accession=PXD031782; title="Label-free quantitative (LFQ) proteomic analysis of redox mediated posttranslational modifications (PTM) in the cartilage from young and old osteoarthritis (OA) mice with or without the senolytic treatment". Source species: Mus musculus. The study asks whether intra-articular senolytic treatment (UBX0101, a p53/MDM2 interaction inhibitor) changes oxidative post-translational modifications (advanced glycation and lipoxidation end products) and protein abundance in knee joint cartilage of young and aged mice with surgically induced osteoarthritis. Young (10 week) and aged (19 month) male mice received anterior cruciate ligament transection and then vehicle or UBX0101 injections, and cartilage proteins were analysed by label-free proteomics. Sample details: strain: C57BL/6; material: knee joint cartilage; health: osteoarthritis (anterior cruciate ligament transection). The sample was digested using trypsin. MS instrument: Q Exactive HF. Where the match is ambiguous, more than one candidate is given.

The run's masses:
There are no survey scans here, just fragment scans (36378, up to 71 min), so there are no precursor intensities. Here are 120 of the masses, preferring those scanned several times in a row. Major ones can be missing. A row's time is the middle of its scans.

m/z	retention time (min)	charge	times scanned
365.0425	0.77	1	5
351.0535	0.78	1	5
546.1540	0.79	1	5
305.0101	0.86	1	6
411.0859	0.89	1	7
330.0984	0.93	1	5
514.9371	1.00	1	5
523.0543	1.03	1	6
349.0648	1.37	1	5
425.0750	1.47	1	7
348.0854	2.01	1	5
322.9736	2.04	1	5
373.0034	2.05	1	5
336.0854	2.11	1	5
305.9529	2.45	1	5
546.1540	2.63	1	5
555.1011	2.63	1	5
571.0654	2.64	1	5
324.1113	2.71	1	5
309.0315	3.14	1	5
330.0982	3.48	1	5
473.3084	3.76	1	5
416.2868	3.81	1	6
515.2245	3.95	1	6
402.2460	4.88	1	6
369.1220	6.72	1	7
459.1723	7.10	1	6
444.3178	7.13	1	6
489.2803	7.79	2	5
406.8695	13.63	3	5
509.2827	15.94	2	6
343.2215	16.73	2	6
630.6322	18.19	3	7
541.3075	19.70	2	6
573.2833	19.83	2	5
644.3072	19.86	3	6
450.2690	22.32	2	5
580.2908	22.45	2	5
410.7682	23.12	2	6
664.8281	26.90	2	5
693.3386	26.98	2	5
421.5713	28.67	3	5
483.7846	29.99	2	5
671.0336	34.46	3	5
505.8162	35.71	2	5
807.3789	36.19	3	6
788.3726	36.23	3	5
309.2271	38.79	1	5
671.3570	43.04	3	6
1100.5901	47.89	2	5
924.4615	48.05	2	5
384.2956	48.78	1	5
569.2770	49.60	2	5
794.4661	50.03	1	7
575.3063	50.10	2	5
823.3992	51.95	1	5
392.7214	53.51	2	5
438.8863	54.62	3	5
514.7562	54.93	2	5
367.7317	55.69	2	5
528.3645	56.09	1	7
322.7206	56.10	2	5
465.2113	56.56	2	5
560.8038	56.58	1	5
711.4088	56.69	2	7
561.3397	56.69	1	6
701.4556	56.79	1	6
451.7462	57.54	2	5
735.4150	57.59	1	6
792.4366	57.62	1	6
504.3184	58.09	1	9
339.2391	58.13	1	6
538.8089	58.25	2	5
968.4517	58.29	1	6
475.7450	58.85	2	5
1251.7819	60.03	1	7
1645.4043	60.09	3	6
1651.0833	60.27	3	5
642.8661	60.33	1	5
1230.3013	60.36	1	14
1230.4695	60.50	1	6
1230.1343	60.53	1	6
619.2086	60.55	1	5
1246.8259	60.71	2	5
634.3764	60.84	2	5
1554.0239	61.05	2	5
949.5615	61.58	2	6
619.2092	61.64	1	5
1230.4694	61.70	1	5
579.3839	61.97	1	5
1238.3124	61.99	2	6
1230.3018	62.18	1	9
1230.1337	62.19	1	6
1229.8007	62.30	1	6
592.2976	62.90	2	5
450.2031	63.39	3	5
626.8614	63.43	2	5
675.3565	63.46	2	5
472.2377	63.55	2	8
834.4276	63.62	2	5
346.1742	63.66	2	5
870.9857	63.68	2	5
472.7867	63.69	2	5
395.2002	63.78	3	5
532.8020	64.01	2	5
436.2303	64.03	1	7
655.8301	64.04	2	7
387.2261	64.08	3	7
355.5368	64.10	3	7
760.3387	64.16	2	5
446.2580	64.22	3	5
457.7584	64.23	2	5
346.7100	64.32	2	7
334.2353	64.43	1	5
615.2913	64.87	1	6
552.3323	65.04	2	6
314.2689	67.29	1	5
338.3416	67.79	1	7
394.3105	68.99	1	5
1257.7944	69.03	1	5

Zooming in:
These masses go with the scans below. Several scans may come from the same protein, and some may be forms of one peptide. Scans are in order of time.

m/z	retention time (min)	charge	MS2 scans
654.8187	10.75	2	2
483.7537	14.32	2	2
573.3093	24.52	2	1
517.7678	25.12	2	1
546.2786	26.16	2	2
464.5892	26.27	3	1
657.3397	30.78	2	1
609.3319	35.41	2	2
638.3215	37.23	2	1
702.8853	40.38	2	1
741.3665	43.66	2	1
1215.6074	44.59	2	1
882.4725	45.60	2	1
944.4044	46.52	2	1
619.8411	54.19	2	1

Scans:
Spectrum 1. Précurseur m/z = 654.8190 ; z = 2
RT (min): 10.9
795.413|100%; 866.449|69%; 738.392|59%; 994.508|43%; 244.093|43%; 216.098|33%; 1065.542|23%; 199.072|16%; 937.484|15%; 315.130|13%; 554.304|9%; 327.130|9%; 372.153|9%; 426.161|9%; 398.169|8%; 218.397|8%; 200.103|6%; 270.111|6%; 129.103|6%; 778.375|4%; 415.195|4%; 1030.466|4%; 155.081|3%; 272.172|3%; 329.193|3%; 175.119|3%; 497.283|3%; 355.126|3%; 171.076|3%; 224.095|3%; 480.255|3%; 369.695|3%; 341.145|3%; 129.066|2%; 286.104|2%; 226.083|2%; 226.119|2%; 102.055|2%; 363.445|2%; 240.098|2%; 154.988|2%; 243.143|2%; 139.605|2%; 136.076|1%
Sequences that fit:
- (+57.02)-GEAGAAGPSGPAGPR | 0.55
- GE(+57.02)AGAAGPSGPAGPR | 0.10
The site of the modification is ambiguous.
From: Collagen alpha-2(I) chain (Col1a2, Q01149), if the peptide is right
Interpreted peaks (first sequence): 102.055 [imm E]; 129.066 [internal-AG]; 155.081 [internal-GP]; 175.119 [y1]; 200.103 [internal-AGA]; 216.098 [a2]; 226.083 [b2-H2O]; 226.119 [internal-AGP]; 244.093 [b2]; 272.172 [y2]; 315.130 [b3]; 329.193 [y3]; 369.695 [y8²⁺]; 372.153 [b4]; 480.255 [y5-NH3]; 497.283 [y5]; 554.304 [y6]; 738.392 [y8]; 795.413 [y9]; 866.449 [y10]; 937.484 [y11]; 994.508 [y12]; 1065.542 [y13]

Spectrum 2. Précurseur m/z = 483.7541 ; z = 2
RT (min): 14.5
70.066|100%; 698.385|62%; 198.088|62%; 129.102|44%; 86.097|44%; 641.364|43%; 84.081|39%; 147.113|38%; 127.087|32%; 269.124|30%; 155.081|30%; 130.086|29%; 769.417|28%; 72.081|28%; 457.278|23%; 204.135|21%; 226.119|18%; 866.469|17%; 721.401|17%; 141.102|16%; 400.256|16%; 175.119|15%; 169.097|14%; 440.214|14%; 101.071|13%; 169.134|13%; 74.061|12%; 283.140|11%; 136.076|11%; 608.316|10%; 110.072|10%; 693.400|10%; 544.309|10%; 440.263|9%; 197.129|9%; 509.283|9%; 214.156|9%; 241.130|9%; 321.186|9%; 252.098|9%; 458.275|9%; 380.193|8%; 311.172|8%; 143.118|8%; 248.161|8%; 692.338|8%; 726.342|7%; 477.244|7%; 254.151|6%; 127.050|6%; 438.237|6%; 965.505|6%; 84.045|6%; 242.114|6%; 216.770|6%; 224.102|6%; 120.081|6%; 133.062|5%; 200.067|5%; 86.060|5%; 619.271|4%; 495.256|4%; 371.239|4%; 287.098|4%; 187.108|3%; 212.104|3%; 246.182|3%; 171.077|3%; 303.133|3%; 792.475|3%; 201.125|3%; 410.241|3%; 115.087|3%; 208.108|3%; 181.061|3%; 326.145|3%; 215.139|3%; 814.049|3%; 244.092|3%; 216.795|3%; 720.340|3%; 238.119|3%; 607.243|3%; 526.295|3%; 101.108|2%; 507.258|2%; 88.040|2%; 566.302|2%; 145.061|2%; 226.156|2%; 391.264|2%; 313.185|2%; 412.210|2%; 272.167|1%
Sequences that fit:
- (+43.01)-GPAGPSGPVGK | 0.85
From: Collagen alpha-2(I) chain (Col1a2, Q01149)
Interpreted peaks: 70.066 [imm P]; 72.081 [imm V]; 84.081 [imm K-NH3]; 101.108 [imm K]; 127.050 [internal-SG-H2O]; 127.087 [internal-GP-CO]; 129.102 [y1-H2O]; 130.086 [y1-NH3]; 141.102 [internal-PA-CO]; 145.061 [internal-SG]; 147.113 [y1]; 155.081 [internal-GP]; 169.097 [internal-PA]; 169.134 [internal-PV-CO]; 187.108 [y2-NH3]; 197.129 [internal-PV]; 198.088 [b2]; 204.135 [y2]; 224.102 [internal-GPS-H2O]; 226.119 [internal-PAG]; 241.130 [a3]; 242.114 [internal-GPS]; 254.151 [internal-GPV]; 269.124 [b3]; 311.172 [internal-GPVG]; 321.186 [y7²⁺]; 326.145 [b4]; 400.256 [y4]; 438.237 [internal-PSGPV]; 457.278 [y5]; 495.256 [internal-PSGPVG]; 526.295 [y6-H2O]; 544.309 [y6]; 641.364 [y7]; 698.385 [y8]; 769.417 [y9]; 866.469 [y10]

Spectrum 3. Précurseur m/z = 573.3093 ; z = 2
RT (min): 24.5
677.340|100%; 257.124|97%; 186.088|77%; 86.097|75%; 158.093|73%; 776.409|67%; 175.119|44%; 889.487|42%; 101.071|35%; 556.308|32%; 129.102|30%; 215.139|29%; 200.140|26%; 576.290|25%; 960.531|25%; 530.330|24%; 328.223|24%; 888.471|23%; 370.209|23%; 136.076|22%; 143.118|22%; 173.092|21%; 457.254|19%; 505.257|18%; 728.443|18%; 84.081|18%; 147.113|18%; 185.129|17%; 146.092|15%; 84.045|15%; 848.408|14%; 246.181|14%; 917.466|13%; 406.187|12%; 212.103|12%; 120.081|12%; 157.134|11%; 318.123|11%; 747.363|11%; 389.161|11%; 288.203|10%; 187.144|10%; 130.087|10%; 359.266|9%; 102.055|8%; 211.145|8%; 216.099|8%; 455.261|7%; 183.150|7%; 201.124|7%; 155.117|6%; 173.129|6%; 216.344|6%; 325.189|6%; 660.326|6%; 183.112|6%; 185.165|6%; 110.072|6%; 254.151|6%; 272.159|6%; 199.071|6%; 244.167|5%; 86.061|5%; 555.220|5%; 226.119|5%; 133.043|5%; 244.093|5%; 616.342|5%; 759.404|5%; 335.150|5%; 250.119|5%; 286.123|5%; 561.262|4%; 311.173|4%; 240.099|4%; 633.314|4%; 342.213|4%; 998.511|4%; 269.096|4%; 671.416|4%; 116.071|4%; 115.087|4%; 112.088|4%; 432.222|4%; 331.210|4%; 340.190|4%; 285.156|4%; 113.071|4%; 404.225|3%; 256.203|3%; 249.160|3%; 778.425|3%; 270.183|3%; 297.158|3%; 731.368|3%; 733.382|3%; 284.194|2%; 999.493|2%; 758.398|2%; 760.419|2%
Sequences that fit:
- (+57.02)-GAALVTAVAC(+57.02)R | 0.70
From: Hexokinase-3 (Hk3, Q3TRM8), if the peptide is right
Interpreted peaks: 86.097 [imm L/I]; 112.088 [imm R-NH3]; 133.043 [imm C(cam)]; 157.134 [internal-AL-CO]; 158.093 [a2]; 173.092 [internal-TA]; 173.129 [internal-VT-CO]; 175.119 [y1]; 183.112 [internal-VT-H2O]; 185.129 [internal-AL]; 186.088 [b2]; 201.124 [internal-VT]; 254.151 [internal-VTA-H2O]; 257.124 [b3]; 272.159 [internal-VTA]; 318.123 [y2-NH3]; 335.150 [y2]; 342.213 [a4]; 370.209 [b4]; 389.161 [y3-NH3]; 406.187 [y3]; 505.257 [y4]; 576.290 [y5]; 677.340 [y6]; 758.398 [y7-H2O]; 776.409 [y7]; 889.487 [y8]; 960.531 [y9]

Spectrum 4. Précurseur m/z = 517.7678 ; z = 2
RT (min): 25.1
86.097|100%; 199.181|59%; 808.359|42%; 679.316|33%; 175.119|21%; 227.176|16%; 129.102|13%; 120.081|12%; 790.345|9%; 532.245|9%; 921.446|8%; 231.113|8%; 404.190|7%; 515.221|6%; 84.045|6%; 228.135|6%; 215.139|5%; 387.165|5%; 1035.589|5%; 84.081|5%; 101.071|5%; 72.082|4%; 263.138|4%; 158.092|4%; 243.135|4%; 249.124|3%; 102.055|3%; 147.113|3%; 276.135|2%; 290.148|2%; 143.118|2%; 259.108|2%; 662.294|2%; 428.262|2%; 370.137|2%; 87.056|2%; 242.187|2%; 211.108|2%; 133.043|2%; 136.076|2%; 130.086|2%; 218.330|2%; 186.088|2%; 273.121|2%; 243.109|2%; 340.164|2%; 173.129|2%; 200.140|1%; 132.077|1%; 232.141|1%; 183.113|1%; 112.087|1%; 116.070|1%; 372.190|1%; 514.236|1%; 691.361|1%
Sequences that fit:
- LLEFQNDR | 0.99
From: Ferritin light chain 1 (Ftl1, P29391)
Interpreted peaks: 84.045 [imm E-H2O]; 86.097 [imm L/I]; 87.056 [imm N]; 101.071 [imm Q]; 102.055 [imm E]; 112.087 [imm R-NH3]; 120.081 [imm F]; 158.092 [y1-NH3]; 175.119 [y1]; 199.181 [a2]; 215.139 [internal-LE-CO]; 227.176 [b2]; 243.109 [internal-QN]; 243.135 [internal-LE]; 273.121 [y2-NH3]; 276.135 [internal-FQ]; 290.148 [y2]; 340.164 [y5²⁺]; 387.165 [y3-NH3]; 404.190 [y3]; 514.236 [y4-H2O]; 515.221 [y4-NH3]; 532.245 [y4]; 662.294 [y5-NH3]; 679.316 [y5]; 790.345 [y6-H2O]; 808.359 [y6]; 921.446 [y7]

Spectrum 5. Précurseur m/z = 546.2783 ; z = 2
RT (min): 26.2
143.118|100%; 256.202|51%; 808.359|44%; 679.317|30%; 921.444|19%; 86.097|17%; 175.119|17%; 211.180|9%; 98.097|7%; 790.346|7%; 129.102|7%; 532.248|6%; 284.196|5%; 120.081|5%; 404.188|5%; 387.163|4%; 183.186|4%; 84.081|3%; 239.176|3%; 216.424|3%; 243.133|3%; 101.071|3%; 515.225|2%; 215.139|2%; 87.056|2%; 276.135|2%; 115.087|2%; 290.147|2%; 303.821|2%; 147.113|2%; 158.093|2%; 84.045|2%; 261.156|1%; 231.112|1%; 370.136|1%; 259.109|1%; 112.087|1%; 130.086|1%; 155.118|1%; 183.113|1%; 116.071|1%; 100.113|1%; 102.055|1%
Against scan 4, the neutral mass is about 57.02 Da heavier. The peaks in common include that scan's y1, y2, y3, y4, y5, y6 and y7. Shifted by that mass: scan 4's b2 to 284.196.
Sequences that fit:
- (+57.02)-LLEFQNDR | 0.90
From: Ferritin light chain 1 (Ftl1, P29391)
Interpreted peaks: 84.045 [imm E-H2O]; 86.097 [imm L/I]; 87.056 [imm N]; 101.071 [imm Q]; 102.055 [imm E]; 112.087 [imm R-NH3]; 120.081 [imm F]; 143.118 [a1]; 158.093 [y1-NH3]; 175.119 [y1]; 215.139 [internal-LE-CO]; 243.133 [internal-LE]; 256.202 [a2]; 276.135 [internal-FQ]; 284.196 [b2]; 290.147 [y2]; 387.163 [y3-NH3]; 404.188 [y3]; 515.225 [y4-NH3]; 532.248 [y4]; 679.317 [y5]; 790.346 [y6-H2O]; 808.359 [y6]; 921.444 [y7]

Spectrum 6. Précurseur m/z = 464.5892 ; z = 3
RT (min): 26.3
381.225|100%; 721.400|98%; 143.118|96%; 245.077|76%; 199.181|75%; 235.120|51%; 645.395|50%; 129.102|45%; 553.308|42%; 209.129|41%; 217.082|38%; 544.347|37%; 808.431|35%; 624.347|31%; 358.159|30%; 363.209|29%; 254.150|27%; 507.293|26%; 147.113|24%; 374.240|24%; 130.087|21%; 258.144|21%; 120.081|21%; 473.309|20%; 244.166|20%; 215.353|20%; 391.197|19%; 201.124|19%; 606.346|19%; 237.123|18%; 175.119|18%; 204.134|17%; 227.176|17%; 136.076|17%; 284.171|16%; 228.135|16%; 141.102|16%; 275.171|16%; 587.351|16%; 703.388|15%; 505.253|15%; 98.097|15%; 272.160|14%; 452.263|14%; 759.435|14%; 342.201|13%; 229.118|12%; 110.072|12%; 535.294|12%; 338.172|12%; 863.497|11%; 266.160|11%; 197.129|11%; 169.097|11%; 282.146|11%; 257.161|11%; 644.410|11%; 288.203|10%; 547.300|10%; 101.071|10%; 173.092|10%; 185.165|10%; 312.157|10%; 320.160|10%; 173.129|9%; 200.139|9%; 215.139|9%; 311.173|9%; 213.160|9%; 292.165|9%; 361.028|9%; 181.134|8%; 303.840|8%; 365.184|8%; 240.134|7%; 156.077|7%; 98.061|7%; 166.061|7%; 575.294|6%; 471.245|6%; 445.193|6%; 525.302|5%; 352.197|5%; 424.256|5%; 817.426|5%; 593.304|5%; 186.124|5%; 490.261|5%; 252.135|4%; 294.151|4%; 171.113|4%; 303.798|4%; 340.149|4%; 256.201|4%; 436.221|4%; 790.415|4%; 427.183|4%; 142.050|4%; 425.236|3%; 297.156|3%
Sequences that fit:
- LLDELSPATAPHK | 0.99
From: Ferrochelatase, mitochondrial (Fech, P22315)
Interpreted peaks: 110.072 [imm H]; 129.102 [y1-H2O]; 130.087 [y1-NH3]; 147.113 [y1]; 199.181 [a2]; 227.176 [b2]; 266.160 [y2-H2O]; 284.171 [y2]; 340.149 [internal-LDE-H2O]; 342.201 [b3]; 352.197 [y7-H2O²⁺]; 358.159 [internal-LDE]; 381.225 [y3]; 445.193 [internal-DELS]; 452.263 [y4]; 471.245 [b4]; 535.294 [y5-H2O]; 553.308 [y5]; 575.294 [internal-PATAPH]; 624.347 [y6]; 703.388 [y7-H2O]; 721.400 [y7]; 790.415 [y8-H2O]; 808.431 [y8]

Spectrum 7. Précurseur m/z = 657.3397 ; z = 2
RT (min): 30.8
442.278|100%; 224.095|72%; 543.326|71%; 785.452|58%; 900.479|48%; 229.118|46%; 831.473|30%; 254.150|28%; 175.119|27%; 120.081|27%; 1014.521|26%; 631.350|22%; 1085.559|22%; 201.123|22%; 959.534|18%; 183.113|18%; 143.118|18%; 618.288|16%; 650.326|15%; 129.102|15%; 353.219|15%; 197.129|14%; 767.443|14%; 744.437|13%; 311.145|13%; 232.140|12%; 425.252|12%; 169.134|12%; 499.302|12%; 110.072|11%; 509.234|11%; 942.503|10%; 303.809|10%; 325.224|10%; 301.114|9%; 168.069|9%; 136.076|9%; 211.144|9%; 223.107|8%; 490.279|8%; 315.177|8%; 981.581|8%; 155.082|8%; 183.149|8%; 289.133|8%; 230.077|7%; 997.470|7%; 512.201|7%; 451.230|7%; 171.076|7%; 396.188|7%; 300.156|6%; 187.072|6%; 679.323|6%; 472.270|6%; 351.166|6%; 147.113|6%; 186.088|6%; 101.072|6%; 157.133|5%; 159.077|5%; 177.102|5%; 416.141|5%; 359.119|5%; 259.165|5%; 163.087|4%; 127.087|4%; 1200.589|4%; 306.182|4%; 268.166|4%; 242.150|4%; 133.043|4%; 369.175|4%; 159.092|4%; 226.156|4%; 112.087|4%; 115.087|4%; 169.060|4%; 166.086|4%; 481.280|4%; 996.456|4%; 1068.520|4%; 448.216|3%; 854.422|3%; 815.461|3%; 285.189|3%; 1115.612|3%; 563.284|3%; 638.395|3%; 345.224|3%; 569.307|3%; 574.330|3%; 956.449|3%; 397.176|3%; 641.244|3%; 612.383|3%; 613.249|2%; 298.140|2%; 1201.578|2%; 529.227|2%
Sequences that fit:
- LDANDELTPLGR | 0.99
From: ATP-dependent RNA helicase A (Dhx9, O70133)
Interpreted peaks: 112.087 [imm R-NH3]; 159.077 [internal-DA-CO]; 175.119 [y1]; 183.149 [internal-PL-CO]; 186.088 [internal-AN]; 187.072 [internal-DA]; 201.123 [a2]; 211.144 [internal-PL]; 229.118 [b2]; 230.077 [internal-ND]; 232.140 [y2]; 268.166 [internal-PLG]; 300.156 [b3]; 301.114 [internal-DAN]; 345.224 [y3]; 359.119 [internal-NDE]; 396.188 [b4-H2O]; 397.176 [b4-NH3]; 416.141 [internal-DAND]; 425.252 [y4-NH3]; 442.278 [y4]; 512.201 [b5-NH3]; 529.227 [b5]; 543.326 [y5]; 638.395 [y6-H2O]; 641.244 [b6-NH3]; 767.443 [y7-H2O]; 785.452 [y7]; 900.479 [y8]; 1014.521 [y9]; 1085.559 [y10]; 1200.589 [y11]

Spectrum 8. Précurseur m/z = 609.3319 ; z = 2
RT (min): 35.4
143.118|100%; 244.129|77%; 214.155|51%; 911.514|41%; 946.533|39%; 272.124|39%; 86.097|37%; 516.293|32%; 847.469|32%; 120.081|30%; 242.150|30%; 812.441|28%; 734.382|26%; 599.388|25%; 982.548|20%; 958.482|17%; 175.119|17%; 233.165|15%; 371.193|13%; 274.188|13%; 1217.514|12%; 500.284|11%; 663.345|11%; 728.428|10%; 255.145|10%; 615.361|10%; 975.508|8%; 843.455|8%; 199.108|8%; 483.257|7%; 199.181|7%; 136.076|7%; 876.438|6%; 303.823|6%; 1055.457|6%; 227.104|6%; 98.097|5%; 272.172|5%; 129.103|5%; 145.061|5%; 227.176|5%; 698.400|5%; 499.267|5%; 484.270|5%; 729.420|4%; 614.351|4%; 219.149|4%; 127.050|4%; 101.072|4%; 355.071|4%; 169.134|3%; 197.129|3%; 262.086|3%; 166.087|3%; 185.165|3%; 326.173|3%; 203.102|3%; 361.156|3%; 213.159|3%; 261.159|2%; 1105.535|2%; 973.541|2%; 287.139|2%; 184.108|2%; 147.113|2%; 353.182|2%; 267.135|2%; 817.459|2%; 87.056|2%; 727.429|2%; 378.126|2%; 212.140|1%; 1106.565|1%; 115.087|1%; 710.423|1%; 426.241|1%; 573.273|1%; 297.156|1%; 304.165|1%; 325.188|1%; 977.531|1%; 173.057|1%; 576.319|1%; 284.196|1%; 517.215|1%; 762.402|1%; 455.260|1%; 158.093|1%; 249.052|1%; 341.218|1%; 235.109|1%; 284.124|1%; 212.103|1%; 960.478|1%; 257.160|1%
Sequences that fit:
- (+57.02)-DVVLAYPEVR | 0.85
From: ATP-dependent RNA helicase A (Dhx9, O70133)
Interpreted peaks: 86.097 [imm L/I]; 136.076 [imm Y]; 145.061 [a1]; 158.093 [y1-NH3]; 173.057 [b1]; 175.119 [y1]; 244.129 [a2]; 257.160 [y2-NH3]; 272.124 [b2]; 274.188 [y2]; 284.196 [internal-VLA]; 326.173 [internal-PEV]; 353.182 [b3-H2O]; 371.193 [b3]; 483.257 [y4-NH3]; 500.284 [y4]; 663.345 [y5]; 734.382 [y6]; 847.469 [y7]; 946.533 [y8]

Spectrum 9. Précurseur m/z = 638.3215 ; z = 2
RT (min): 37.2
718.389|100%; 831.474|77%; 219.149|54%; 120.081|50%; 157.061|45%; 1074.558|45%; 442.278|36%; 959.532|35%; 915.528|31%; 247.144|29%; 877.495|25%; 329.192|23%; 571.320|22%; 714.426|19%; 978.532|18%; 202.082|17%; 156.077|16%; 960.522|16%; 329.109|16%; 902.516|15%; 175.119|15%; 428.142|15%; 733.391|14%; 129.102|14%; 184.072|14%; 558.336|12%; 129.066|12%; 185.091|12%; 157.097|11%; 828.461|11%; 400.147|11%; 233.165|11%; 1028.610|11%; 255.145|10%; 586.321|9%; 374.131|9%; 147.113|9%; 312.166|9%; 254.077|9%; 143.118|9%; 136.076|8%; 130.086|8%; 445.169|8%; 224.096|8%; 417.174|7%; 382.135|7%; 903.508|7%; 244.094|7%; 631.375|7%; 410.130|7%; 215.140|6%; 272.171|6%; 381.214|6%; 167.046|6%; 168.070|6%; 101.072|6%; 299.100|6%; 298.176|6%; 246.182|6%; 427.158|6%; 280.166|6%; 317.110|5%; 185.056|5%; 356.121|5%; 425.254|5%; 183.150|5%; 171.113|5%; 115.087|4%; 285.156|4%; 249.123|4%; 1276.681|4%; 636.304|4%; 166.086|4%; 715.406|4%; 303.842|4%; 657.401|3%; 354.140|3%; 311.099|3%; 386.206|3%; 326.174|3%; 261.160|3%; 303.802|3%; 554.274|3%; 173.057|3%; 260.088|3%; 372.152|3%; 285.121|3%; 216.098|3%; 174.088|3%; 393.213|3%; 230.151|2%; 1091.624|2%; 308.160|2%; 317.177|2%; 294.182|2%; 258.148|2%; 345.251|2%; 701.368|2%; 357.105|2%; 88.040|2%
Sequences that fit:
- (+57.02)-GSDGAIFELGPR | 0.35
From: Protoporphyrinogen oxidase (Ppox, P51175), if the peptide is right
Interpreted peaks: 88.040 [imm D]; 101.072 [internal-GA-CO]; 120.081 [imm F]; 129.066 [internal-GA]; 143.118 [internal-LG-CO]; 171.113 [internal-LG]; 173.057 [internal-DG]; 174.088 [a2]; 175.119 [y1]; 184.072 [b2-H2O]; 202.082 [b2]; 233.165 [internal-IF-CO]; 244.094 [internal-DGA]; 255.145 [y2-NH3]; 260.088 [internal-SDG]; 261.160 [internal-IF]; 272.171 [y2]; 299.100 [b3-H2O]; 312.166 [y3-NH3]; 317.110 [b3]; 329.192 [y3]; 356.121 [b4-H2O]; 374.131 [b4]; 417.174 [a5]; 425.254 [y4-NH3]; 427.158 [b5-H2O]; 442.278 [y4]; 445.169 [b5]; 571.320 [y5]; 701.368 [y6-NH3]; 718.389 [y6]; 831.474 [y7]; 902.516 [y8]; 959.532 [y9]; 1074.558 [y10]

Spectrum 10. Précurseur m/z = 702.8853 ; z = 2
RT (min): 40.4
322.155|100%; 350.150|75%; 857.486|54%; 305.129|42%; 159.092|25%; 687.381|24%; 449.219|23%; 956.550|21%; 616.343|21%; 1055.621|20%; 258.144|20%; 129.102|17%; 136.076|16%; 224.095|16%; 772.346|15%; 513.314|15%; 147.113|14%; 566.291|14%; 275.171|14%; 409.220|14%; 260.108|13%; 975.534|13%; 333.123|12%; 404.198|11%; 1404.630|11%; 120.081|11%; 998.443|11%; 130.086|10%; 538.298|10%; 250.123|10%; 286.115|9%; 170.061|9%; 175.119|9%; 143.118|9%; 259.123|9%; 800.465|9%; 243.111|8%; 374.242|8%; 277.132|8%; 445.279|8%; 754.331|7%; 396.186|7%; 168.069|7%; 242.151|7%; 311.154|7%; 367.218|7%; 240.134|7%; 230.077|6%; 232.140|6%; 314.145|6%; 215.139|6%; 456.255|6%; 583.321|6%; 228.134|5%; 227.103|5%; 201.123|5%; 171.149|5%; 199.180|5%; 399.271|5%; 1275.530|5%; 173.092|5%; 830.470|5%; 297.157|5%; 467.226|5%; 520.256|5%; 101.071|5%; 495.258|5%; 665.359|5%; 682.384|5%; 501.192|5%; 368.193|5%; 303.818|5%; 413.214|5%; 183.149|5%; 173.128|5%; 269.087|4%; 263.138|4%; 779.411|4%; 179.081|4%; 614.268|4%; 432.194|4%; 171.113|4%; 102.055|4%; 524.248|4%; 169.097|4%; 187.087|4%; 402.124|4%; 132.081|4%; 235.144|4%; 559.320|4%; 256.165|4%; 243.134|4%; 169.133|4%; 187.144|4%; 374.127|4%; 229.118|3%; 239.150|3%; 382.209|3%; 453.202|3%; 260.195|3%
Sequences that fit:
- WYVVGLAGNAVQK | 0.99
From: Neutrophil gelatinase-associated lipocalin (Lcn2, P11672)
Interpreted peaks: 101.071 [imm Q]; 129.102 [y1-H2O]; 130.086 [y1-NH3]; 136.076 [imm Y]; 143.118 [internal-GL-CO]; 147.113 [y1]; 159.092 [imm W]; 171.113 [internal-GL]; 228.134 [internal-VQ]; 235.144 [internal-YV-CO]; 242.151 [internal-GLA]; 243.111 [internal-AGN]; 256.165 [internal-VVG]; 258.144 [y2-NH3]; 263.138 [internal-YV]; 275.171 [y2]; 314.145 [internal-AGNA]; 322.155 [a2]; 350.150 [b2]; 374.242 [y3]; 413.214 [internal-NAVQ]; 445.279 [y4]; 449.219 [b3]; 559.320 [y5]; 616.343 [y6]; 687.381 [y7]; 800.465 [y8]; 857.486 [y9]; 956.550 [y10]; 1055.621 [y11]

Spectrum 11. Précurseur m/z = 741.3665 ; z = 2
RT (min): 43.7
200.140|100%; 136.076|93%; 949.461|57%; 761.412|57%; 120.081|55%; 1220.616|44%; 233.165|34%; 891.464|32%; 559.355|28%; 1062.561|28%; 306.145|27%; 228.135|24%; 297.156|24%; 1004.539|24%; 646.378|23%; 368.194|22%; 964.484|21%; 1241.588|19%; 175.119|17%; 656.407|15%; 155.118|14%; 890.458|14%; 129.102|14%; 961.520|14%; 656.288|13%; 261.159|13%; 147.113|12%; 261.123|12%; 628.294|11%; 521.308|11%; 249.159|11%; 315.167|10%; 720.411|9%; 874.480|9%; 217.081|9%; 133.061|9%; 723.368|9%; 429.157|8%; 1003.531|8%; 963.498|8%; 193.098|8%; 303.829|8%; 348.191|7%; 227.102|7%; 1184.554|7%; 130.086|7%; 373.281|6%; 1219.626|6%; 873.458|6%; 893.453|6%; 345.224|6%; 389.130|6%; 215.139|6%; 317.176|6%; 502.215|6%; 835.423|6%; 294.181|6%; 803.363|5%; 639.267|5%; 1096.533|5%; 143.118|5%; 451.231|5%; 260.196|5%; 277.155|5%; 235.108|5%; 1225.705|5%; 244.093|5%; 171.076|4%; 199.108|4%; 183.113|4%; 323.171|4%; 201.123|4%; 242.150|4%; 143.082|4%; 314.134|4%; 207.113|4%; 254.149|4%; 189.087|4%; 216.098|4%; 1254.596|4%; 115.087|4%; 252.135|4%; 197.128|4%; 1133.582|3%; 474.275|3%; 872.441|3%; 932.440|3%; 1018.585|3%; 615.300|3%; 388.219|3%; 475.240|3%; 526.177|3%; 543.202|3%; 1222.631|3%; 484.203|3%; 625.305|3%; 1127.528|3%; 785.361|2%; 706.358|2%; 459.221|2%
Sequences that fit:
- (+57.02)-GISAFPESDNLFK | 0.70
From: Ubiquitin-conjugating enzyme E2 C (Ube2c, Q9D1C1), if the peptide is right
Interpreted peaks: 120.081 [imm F]; 129.102 [y1-H2O]; 130.086 [y1-NH3]; 147.113 [y1]; 200.140 [a2]; 228.135 [b2]; 277.155 [y2-NH3]; 294.181 [y2]; 297.156 [b3-H2O]; 306.145 [internal-SAF]; 314.134 [internal-PES]; 315.167 [b3]; 368.194 [b4-H2O]; 475.240 [y8²⁺]; 521.308 [y4]; 543.202 [internal-PESDN]; 656.288 [internal-PESDNL]; 723.368 [y6]; 932.440 [y8-NH3]; 949.461 [y8]; 1096.533 [y9]; 1254.596 [y11]

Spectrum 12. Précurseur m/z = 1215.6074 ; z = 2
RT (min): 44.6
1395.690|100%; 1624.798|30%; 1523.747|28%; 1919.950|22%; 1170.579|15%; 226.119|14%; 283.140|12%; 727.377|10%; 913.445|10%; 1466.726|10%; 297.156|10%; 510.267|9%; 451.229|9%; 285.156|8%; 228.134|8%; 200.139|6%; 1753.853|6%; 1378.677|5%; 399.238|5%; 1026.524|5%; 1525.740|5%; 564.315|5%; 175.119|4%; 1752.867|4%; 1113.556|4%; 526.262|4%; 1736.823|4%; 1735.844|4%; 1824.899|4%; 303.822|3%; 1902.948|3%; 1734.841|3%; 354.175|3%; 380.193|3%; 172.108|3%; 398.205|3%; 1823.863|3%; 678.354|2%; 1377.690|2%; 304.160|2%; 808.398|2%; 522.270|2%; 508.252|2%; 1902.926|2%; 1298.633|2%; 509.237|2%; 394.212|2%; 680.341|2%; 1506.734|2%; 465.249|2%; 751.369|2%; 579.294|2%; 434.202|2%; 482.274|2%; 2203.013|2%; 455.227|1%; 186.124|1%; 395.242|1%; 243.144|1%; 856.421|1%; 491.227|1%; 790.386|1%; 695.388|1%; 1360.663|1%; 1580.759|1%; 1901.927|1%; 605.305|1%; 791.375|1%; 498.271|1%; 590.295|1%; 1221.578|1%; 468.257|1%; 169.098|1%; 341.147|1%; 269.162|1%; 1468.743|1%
Sequences that fit:
- (+57.02)-VAGPQPAQTGAPQGSLGEYLFER | 0.70
From: Ferritin light chain 1 (Ftl1, P29391), if the peptide is right
Interpreted peaks: 169.098 [internal-PA]; 175.119 [y1]; 200.139 [a2]; 226.119 [internal-PQ]; 228.134 [b2]; 283.140 [internal-GPQ]; 285.156 [b3]; 297.156 [internal-QPA]; 304.160 [y2]; 354.175 [internal-AGPQ]; 380.193 [internal-GPQP]; 394.212 [internal-PQPA]; 398.205 [internal-PAQT]; 434.202 [y3-NH3]; 451.229 [y3]; 455.227 [internal-PAQTG]; 482.274 [a5]; 510.267 [b5]; 522.270 [internal-PQPAQ]; 526.262 [internal-PAQTGA]; 564.315 [y4]; 590.295 [b6-NH3]; 678.354 [b7]; 727.377 [y5]; 856.421 [y6]; 913.445 [y7]; 1026.524 [y8]; 1113.556 [y9]; 1170.579 [y10]; 1298.633 [y11]; 1377.690 [y12-H2O]; 1395.690 [y12]; 1466.726 [y13]; 1506.734 [y14-NH3]; 1523.747 [y14]; 1624.798 [y15]; 1734.841 [y16-H2O]; 1735.844 [y16-NH3]; 1752.867 [y16]; 1902.926 [y18-H2O]

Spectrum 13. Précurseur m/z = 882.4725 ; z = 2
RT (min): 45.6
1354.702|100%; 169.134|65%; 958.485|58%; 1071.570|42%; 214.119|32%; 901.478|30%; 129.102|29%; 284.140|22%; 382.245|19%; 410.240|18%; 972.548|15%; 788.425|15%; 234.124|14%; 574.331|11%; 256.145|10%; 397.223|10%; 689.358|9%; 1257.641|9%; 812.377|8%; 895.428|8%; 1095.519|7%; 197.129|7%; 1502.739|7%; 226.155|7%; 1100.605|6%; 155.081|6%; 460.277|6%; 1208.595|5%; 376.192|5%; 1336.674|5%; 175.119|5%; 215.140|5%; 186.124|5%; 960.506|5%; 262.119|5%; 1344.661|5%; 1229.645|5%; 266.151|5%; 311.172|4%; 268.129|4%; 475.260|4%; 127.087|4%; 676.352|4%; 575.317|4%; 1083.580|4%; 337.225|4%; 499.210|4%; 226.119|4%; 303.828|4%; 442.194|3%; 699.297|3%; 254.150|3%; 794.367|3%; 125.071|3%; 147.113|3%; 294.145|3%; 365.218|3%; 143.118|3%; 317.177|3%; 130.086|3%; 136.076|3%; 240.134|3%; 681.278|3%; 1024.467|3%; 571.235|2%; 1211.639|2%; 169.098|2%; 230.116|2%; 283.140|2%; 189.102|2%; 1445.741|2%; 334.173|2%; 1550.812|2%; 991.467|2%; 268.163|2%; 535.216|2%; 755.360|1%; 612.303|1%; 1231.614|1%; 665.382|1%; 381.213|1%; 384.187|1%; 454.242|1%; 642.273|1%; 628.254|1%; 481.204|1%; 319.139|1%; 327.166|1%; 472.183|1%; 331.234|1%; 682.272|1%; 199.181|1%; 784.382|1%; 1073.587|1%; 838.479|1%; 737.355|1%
Sequences that fit:
- (+57.02)-VGPVPWLGPQTDEAIK | 0.75
From: Ferrochelatase, mitochondrial (Fech, P22315), if the peptide is right
Interpreted peaks: 127.087 [internal-GP-CO]; 129.102 [a1]; 130.086 [y1-NH3]; 147.113 [y1]; 155.081 [internal-GP]; 169.134 [internal-PV-CO]; 186.124 [a2]; 197.129 [internal-PV]; 214.119 [b2]; 226.119 [internal-PQ]; 230.116 [internal-QT]; 254.150 [internal-GPV]; 256.145 [internal-PW-CO]; 268.163 [internal-LGP]; 283.140 [internal-GPQ]; 284.140 [internal-PW]; 311.172 [b3]; 327.166 [internal-PQT]; 331.234 [y3]; 382.245 [a4]; 384.187 [internal-GPQT]; 397.223 [internal-PWL]; 410.240 [b4]; 442.194 [internal-PQTD]; 454.242 [internal-PWLG]; 460.277 [y4]; 571.235 [internal-PQTDE]; 642.273 [internal-PQTDEA]; 676.352 [y6]; 958.485 [y9]; 1071.570 [y10]; 1257.641 [y11]; 1354.702 [y12]; 1550.812 [y14]

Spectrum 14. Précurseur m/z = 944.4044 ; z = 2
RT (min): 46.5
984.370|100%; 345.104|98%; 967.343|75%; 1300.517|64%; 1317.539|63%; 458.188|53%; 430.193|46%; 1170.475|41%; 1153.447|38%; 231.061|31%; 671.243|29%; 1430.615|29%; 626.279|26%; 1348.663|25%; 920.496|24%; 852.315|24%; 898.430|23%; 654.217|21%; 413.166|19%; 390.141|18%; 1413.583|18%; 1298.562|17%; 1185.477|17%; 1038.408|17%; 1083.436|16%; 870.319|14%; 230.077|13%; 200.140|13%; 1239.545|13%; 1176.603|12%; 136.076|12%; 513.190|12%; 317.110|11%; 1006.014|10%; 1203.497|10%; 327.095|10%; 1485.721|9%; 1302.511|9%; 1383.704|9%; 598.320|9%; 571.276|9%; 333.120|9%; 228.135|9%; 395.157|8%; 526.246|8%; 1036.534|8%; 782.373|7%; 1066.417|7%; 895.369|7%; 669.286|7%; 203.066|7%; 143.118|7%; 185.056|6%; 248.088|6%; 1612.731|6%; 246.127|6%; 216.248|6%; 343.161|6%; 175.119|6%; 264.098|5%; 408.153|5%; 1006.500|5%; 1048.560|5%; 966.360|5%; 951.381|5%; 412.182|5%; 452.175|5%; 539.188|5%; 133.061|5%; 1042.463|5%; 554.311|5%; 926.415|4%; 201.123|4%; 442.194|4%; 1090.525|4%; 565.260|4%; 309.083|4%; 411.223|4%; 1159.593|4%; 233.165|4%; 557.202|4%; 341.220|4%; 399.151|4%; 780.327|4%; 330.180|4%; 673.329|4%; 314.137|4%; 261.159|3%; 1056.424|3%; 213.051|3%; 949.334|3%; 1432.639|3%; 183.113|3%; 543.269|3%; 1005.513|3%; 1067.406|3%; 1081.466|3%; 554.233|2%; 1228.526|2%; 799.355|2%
Sequences that fit:
- DDNIIFSVPTDQC(+57.02)IDN with a sodium ion in place of a proton (+21.982 Da); the site is not settled | 0.90
From: Neutrophil gelatinase-associated lipocalin (Lcn2, P11672)
Interpreted peaks: 133.061 [y1]; 200.140 [internal-NI-CO]; 203.066 [a2]; 213.051 [b2-H2O]; 228.135 [internal-NI]; 230.077 [y2-H2O]; 231.061 [b2]; 233.165 [internal-IF-CO]; 248.088 [y2]; 261.159 [internal-IF]; 317.110 [a3]; 327.095 [b3-H2O]; 341.220 [internal-NII]; 343.161 [y3-H2O]; 345.104 [b3]; 430.193 [a4]; 458.188 [b4]; 539.188 [internal-D(+21.98)QC(+57.02)I]; 571.276 [b5]; 966.360 [y8-H2O]; 967.343 [y8-NH3]; 984.370 [y8]; 1066.417 [y9-NH3]; 1083.436 [y9]; 1153.447 [y10-NH3]; 1170.475 [y10]; 1239.545 [b11]; 1300.517 [y11-NH3]; 1317.539 [y11]; 1430.615 [y12]

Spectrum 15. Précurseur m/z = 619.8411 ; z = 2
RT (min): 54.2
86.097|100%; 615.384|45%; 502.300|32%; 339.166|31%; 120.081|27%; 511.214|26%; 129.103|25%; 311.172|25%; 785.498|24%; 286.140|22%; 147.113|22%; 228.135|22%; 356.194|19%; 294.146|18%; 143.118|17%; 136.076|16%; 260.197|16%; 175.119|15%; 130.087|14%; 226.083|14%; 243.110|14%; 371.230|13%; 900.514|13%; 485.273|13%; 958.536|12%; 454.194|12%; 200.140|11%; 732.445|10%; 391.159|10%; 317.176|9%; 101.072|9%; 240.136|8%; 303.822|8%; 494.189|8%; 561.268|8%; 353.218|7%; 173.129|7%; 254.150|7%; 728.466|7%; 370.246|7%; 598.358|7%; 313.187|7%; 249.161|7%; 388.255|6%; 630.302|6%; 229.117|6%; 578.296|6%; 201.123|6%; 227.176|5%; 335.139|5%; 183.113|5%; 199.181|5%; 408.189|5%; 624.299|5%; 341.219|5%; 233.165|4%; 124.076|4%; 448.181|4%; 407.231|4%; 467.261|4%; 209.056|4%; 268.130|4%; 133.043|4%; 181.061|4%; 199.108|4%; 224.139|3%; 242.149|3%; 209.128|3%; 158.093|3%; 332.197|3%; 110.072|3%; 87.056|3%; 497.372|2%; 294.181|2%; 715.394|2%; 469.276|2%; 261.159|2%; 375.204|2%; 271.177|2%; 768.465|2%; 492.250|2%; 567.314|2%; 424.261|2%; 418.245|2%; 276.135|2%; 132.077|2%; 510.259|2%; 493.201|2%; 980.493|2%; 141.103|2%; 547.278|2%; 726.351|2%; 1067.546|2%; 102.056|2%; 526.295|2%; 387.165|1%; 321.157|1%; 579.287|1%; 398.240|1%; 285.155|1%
Sequences that fit:
- (-17.03)-QNLDGLLNQLK | 0.99
From: Cytoplasmic dynein 1 heavy chain 1 (Dync1h1, Q9JHU4)
Interpreted peaks: 86.097 [imm L/I]; 87.056 [imm N]; 101.072 [imm Q]; 129.103 [y1-H2O]; 130.087 [y1-NH3]; 147.113 [y1]; 199.181 [internal-LL-CO]; 200.140 [internal-NL-CO]; 201.123 [internal-LD-CO]; 209.056 [b2-NH3]; 226.083 [b2]; 227.176 [internal-LL]; 228.135 [internal-NL]; 229.117 [internal-LD]; 242.149 [internal-QL]; 243.110 [internal-NQ]; 260.197 [y2]; 286.140 [internal-LDG]; 311.172 [a3]; 321.157 [b3-H2O]; 339.166 [b3]; 341.219 [internal-LLN]; 356.194 [internal-LNQ]; 370.246 [y3-H2O]; 371.230 [y3-NH3]; 388.255 [y3]; 398.240 [internal-GLLN]; 454.194 [b4]; 469.276 [internal-LLNQ]; 485.273 [y4-NH3]; 493.201 [b5-H2O]; 494.189 [b5-NH3]; 502.300 [y4]; 511.214 [b5]; 598.358 [y5-NH3]; 615.384 [y5]; 624.299 [b6]; 728.466 [y6]; 768.465 [y7-NH3]; 900.514 [y8]

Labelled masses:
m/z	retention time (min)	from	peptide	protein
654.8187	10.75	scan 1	(+57.02)-GEAGAAGPSGPAGPR (uncertain)	Col1a2, if the peptide is right
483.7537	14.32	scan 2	(+43.01)-GPAGPSGPVGK	Col1a2
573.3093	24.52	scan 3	(+57.02)-GAALVTAVAC(+57.02)R (uncertain)	Hk3, if the peptide is right
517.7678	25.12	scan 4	LLEFQNDR	Ftl1
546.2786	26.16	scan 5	(+57.02)-LLEFQNDR	Ftl1
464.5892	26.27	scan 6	LLDELSPATAPHK	Fech
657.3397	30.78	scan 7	LDANDELTPLGR	Dhx9
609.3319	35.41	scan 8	(+57.02)-DVVLAYPEVR	Dhx9
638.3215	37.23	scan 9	(+57.02)-GSDGAIFELGPR (only a guess)	Ppox, if the peptide is right
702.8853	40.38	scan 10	WYVVGLAGNAVQK	Lcn2
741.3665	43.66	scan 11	(+57.02)-GISAFPESDNLFK (uncertain)	Ube2c, if the peptide is right
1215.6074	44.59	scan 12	(+57.02)-VAGPQPAQTGAPQGSLGEYLFER (uncertain)	Ftl1, if the peptide is right
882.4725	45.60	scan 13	(+57.02)-VGPVPWLGPQTDEAIK (uncertain)	Fech, if the peptide is right
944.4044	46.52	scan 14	DDNIIFSVPTDQC(+57.02)IDN + a sodium ion in place of a proton (+21.982 Da) (site open)	Lcn2
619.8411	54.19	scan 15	(-17.03)-QNLDGLLNQLK	Dync1h1

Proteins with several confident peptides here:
- Scans 7 and 8: 2 peptides of ATP-dependent RNA helicase A (Dhx9, O70133). These scans cover residues 531-540 and 844-855 of its 1380 residues.
- Scans 10 and 14: 2 peptides of Neutrophil gelatinase-associated lipocalin (Lcn2, P11672). These scans cover residues 51-63 and 185-200 of its 200 residues.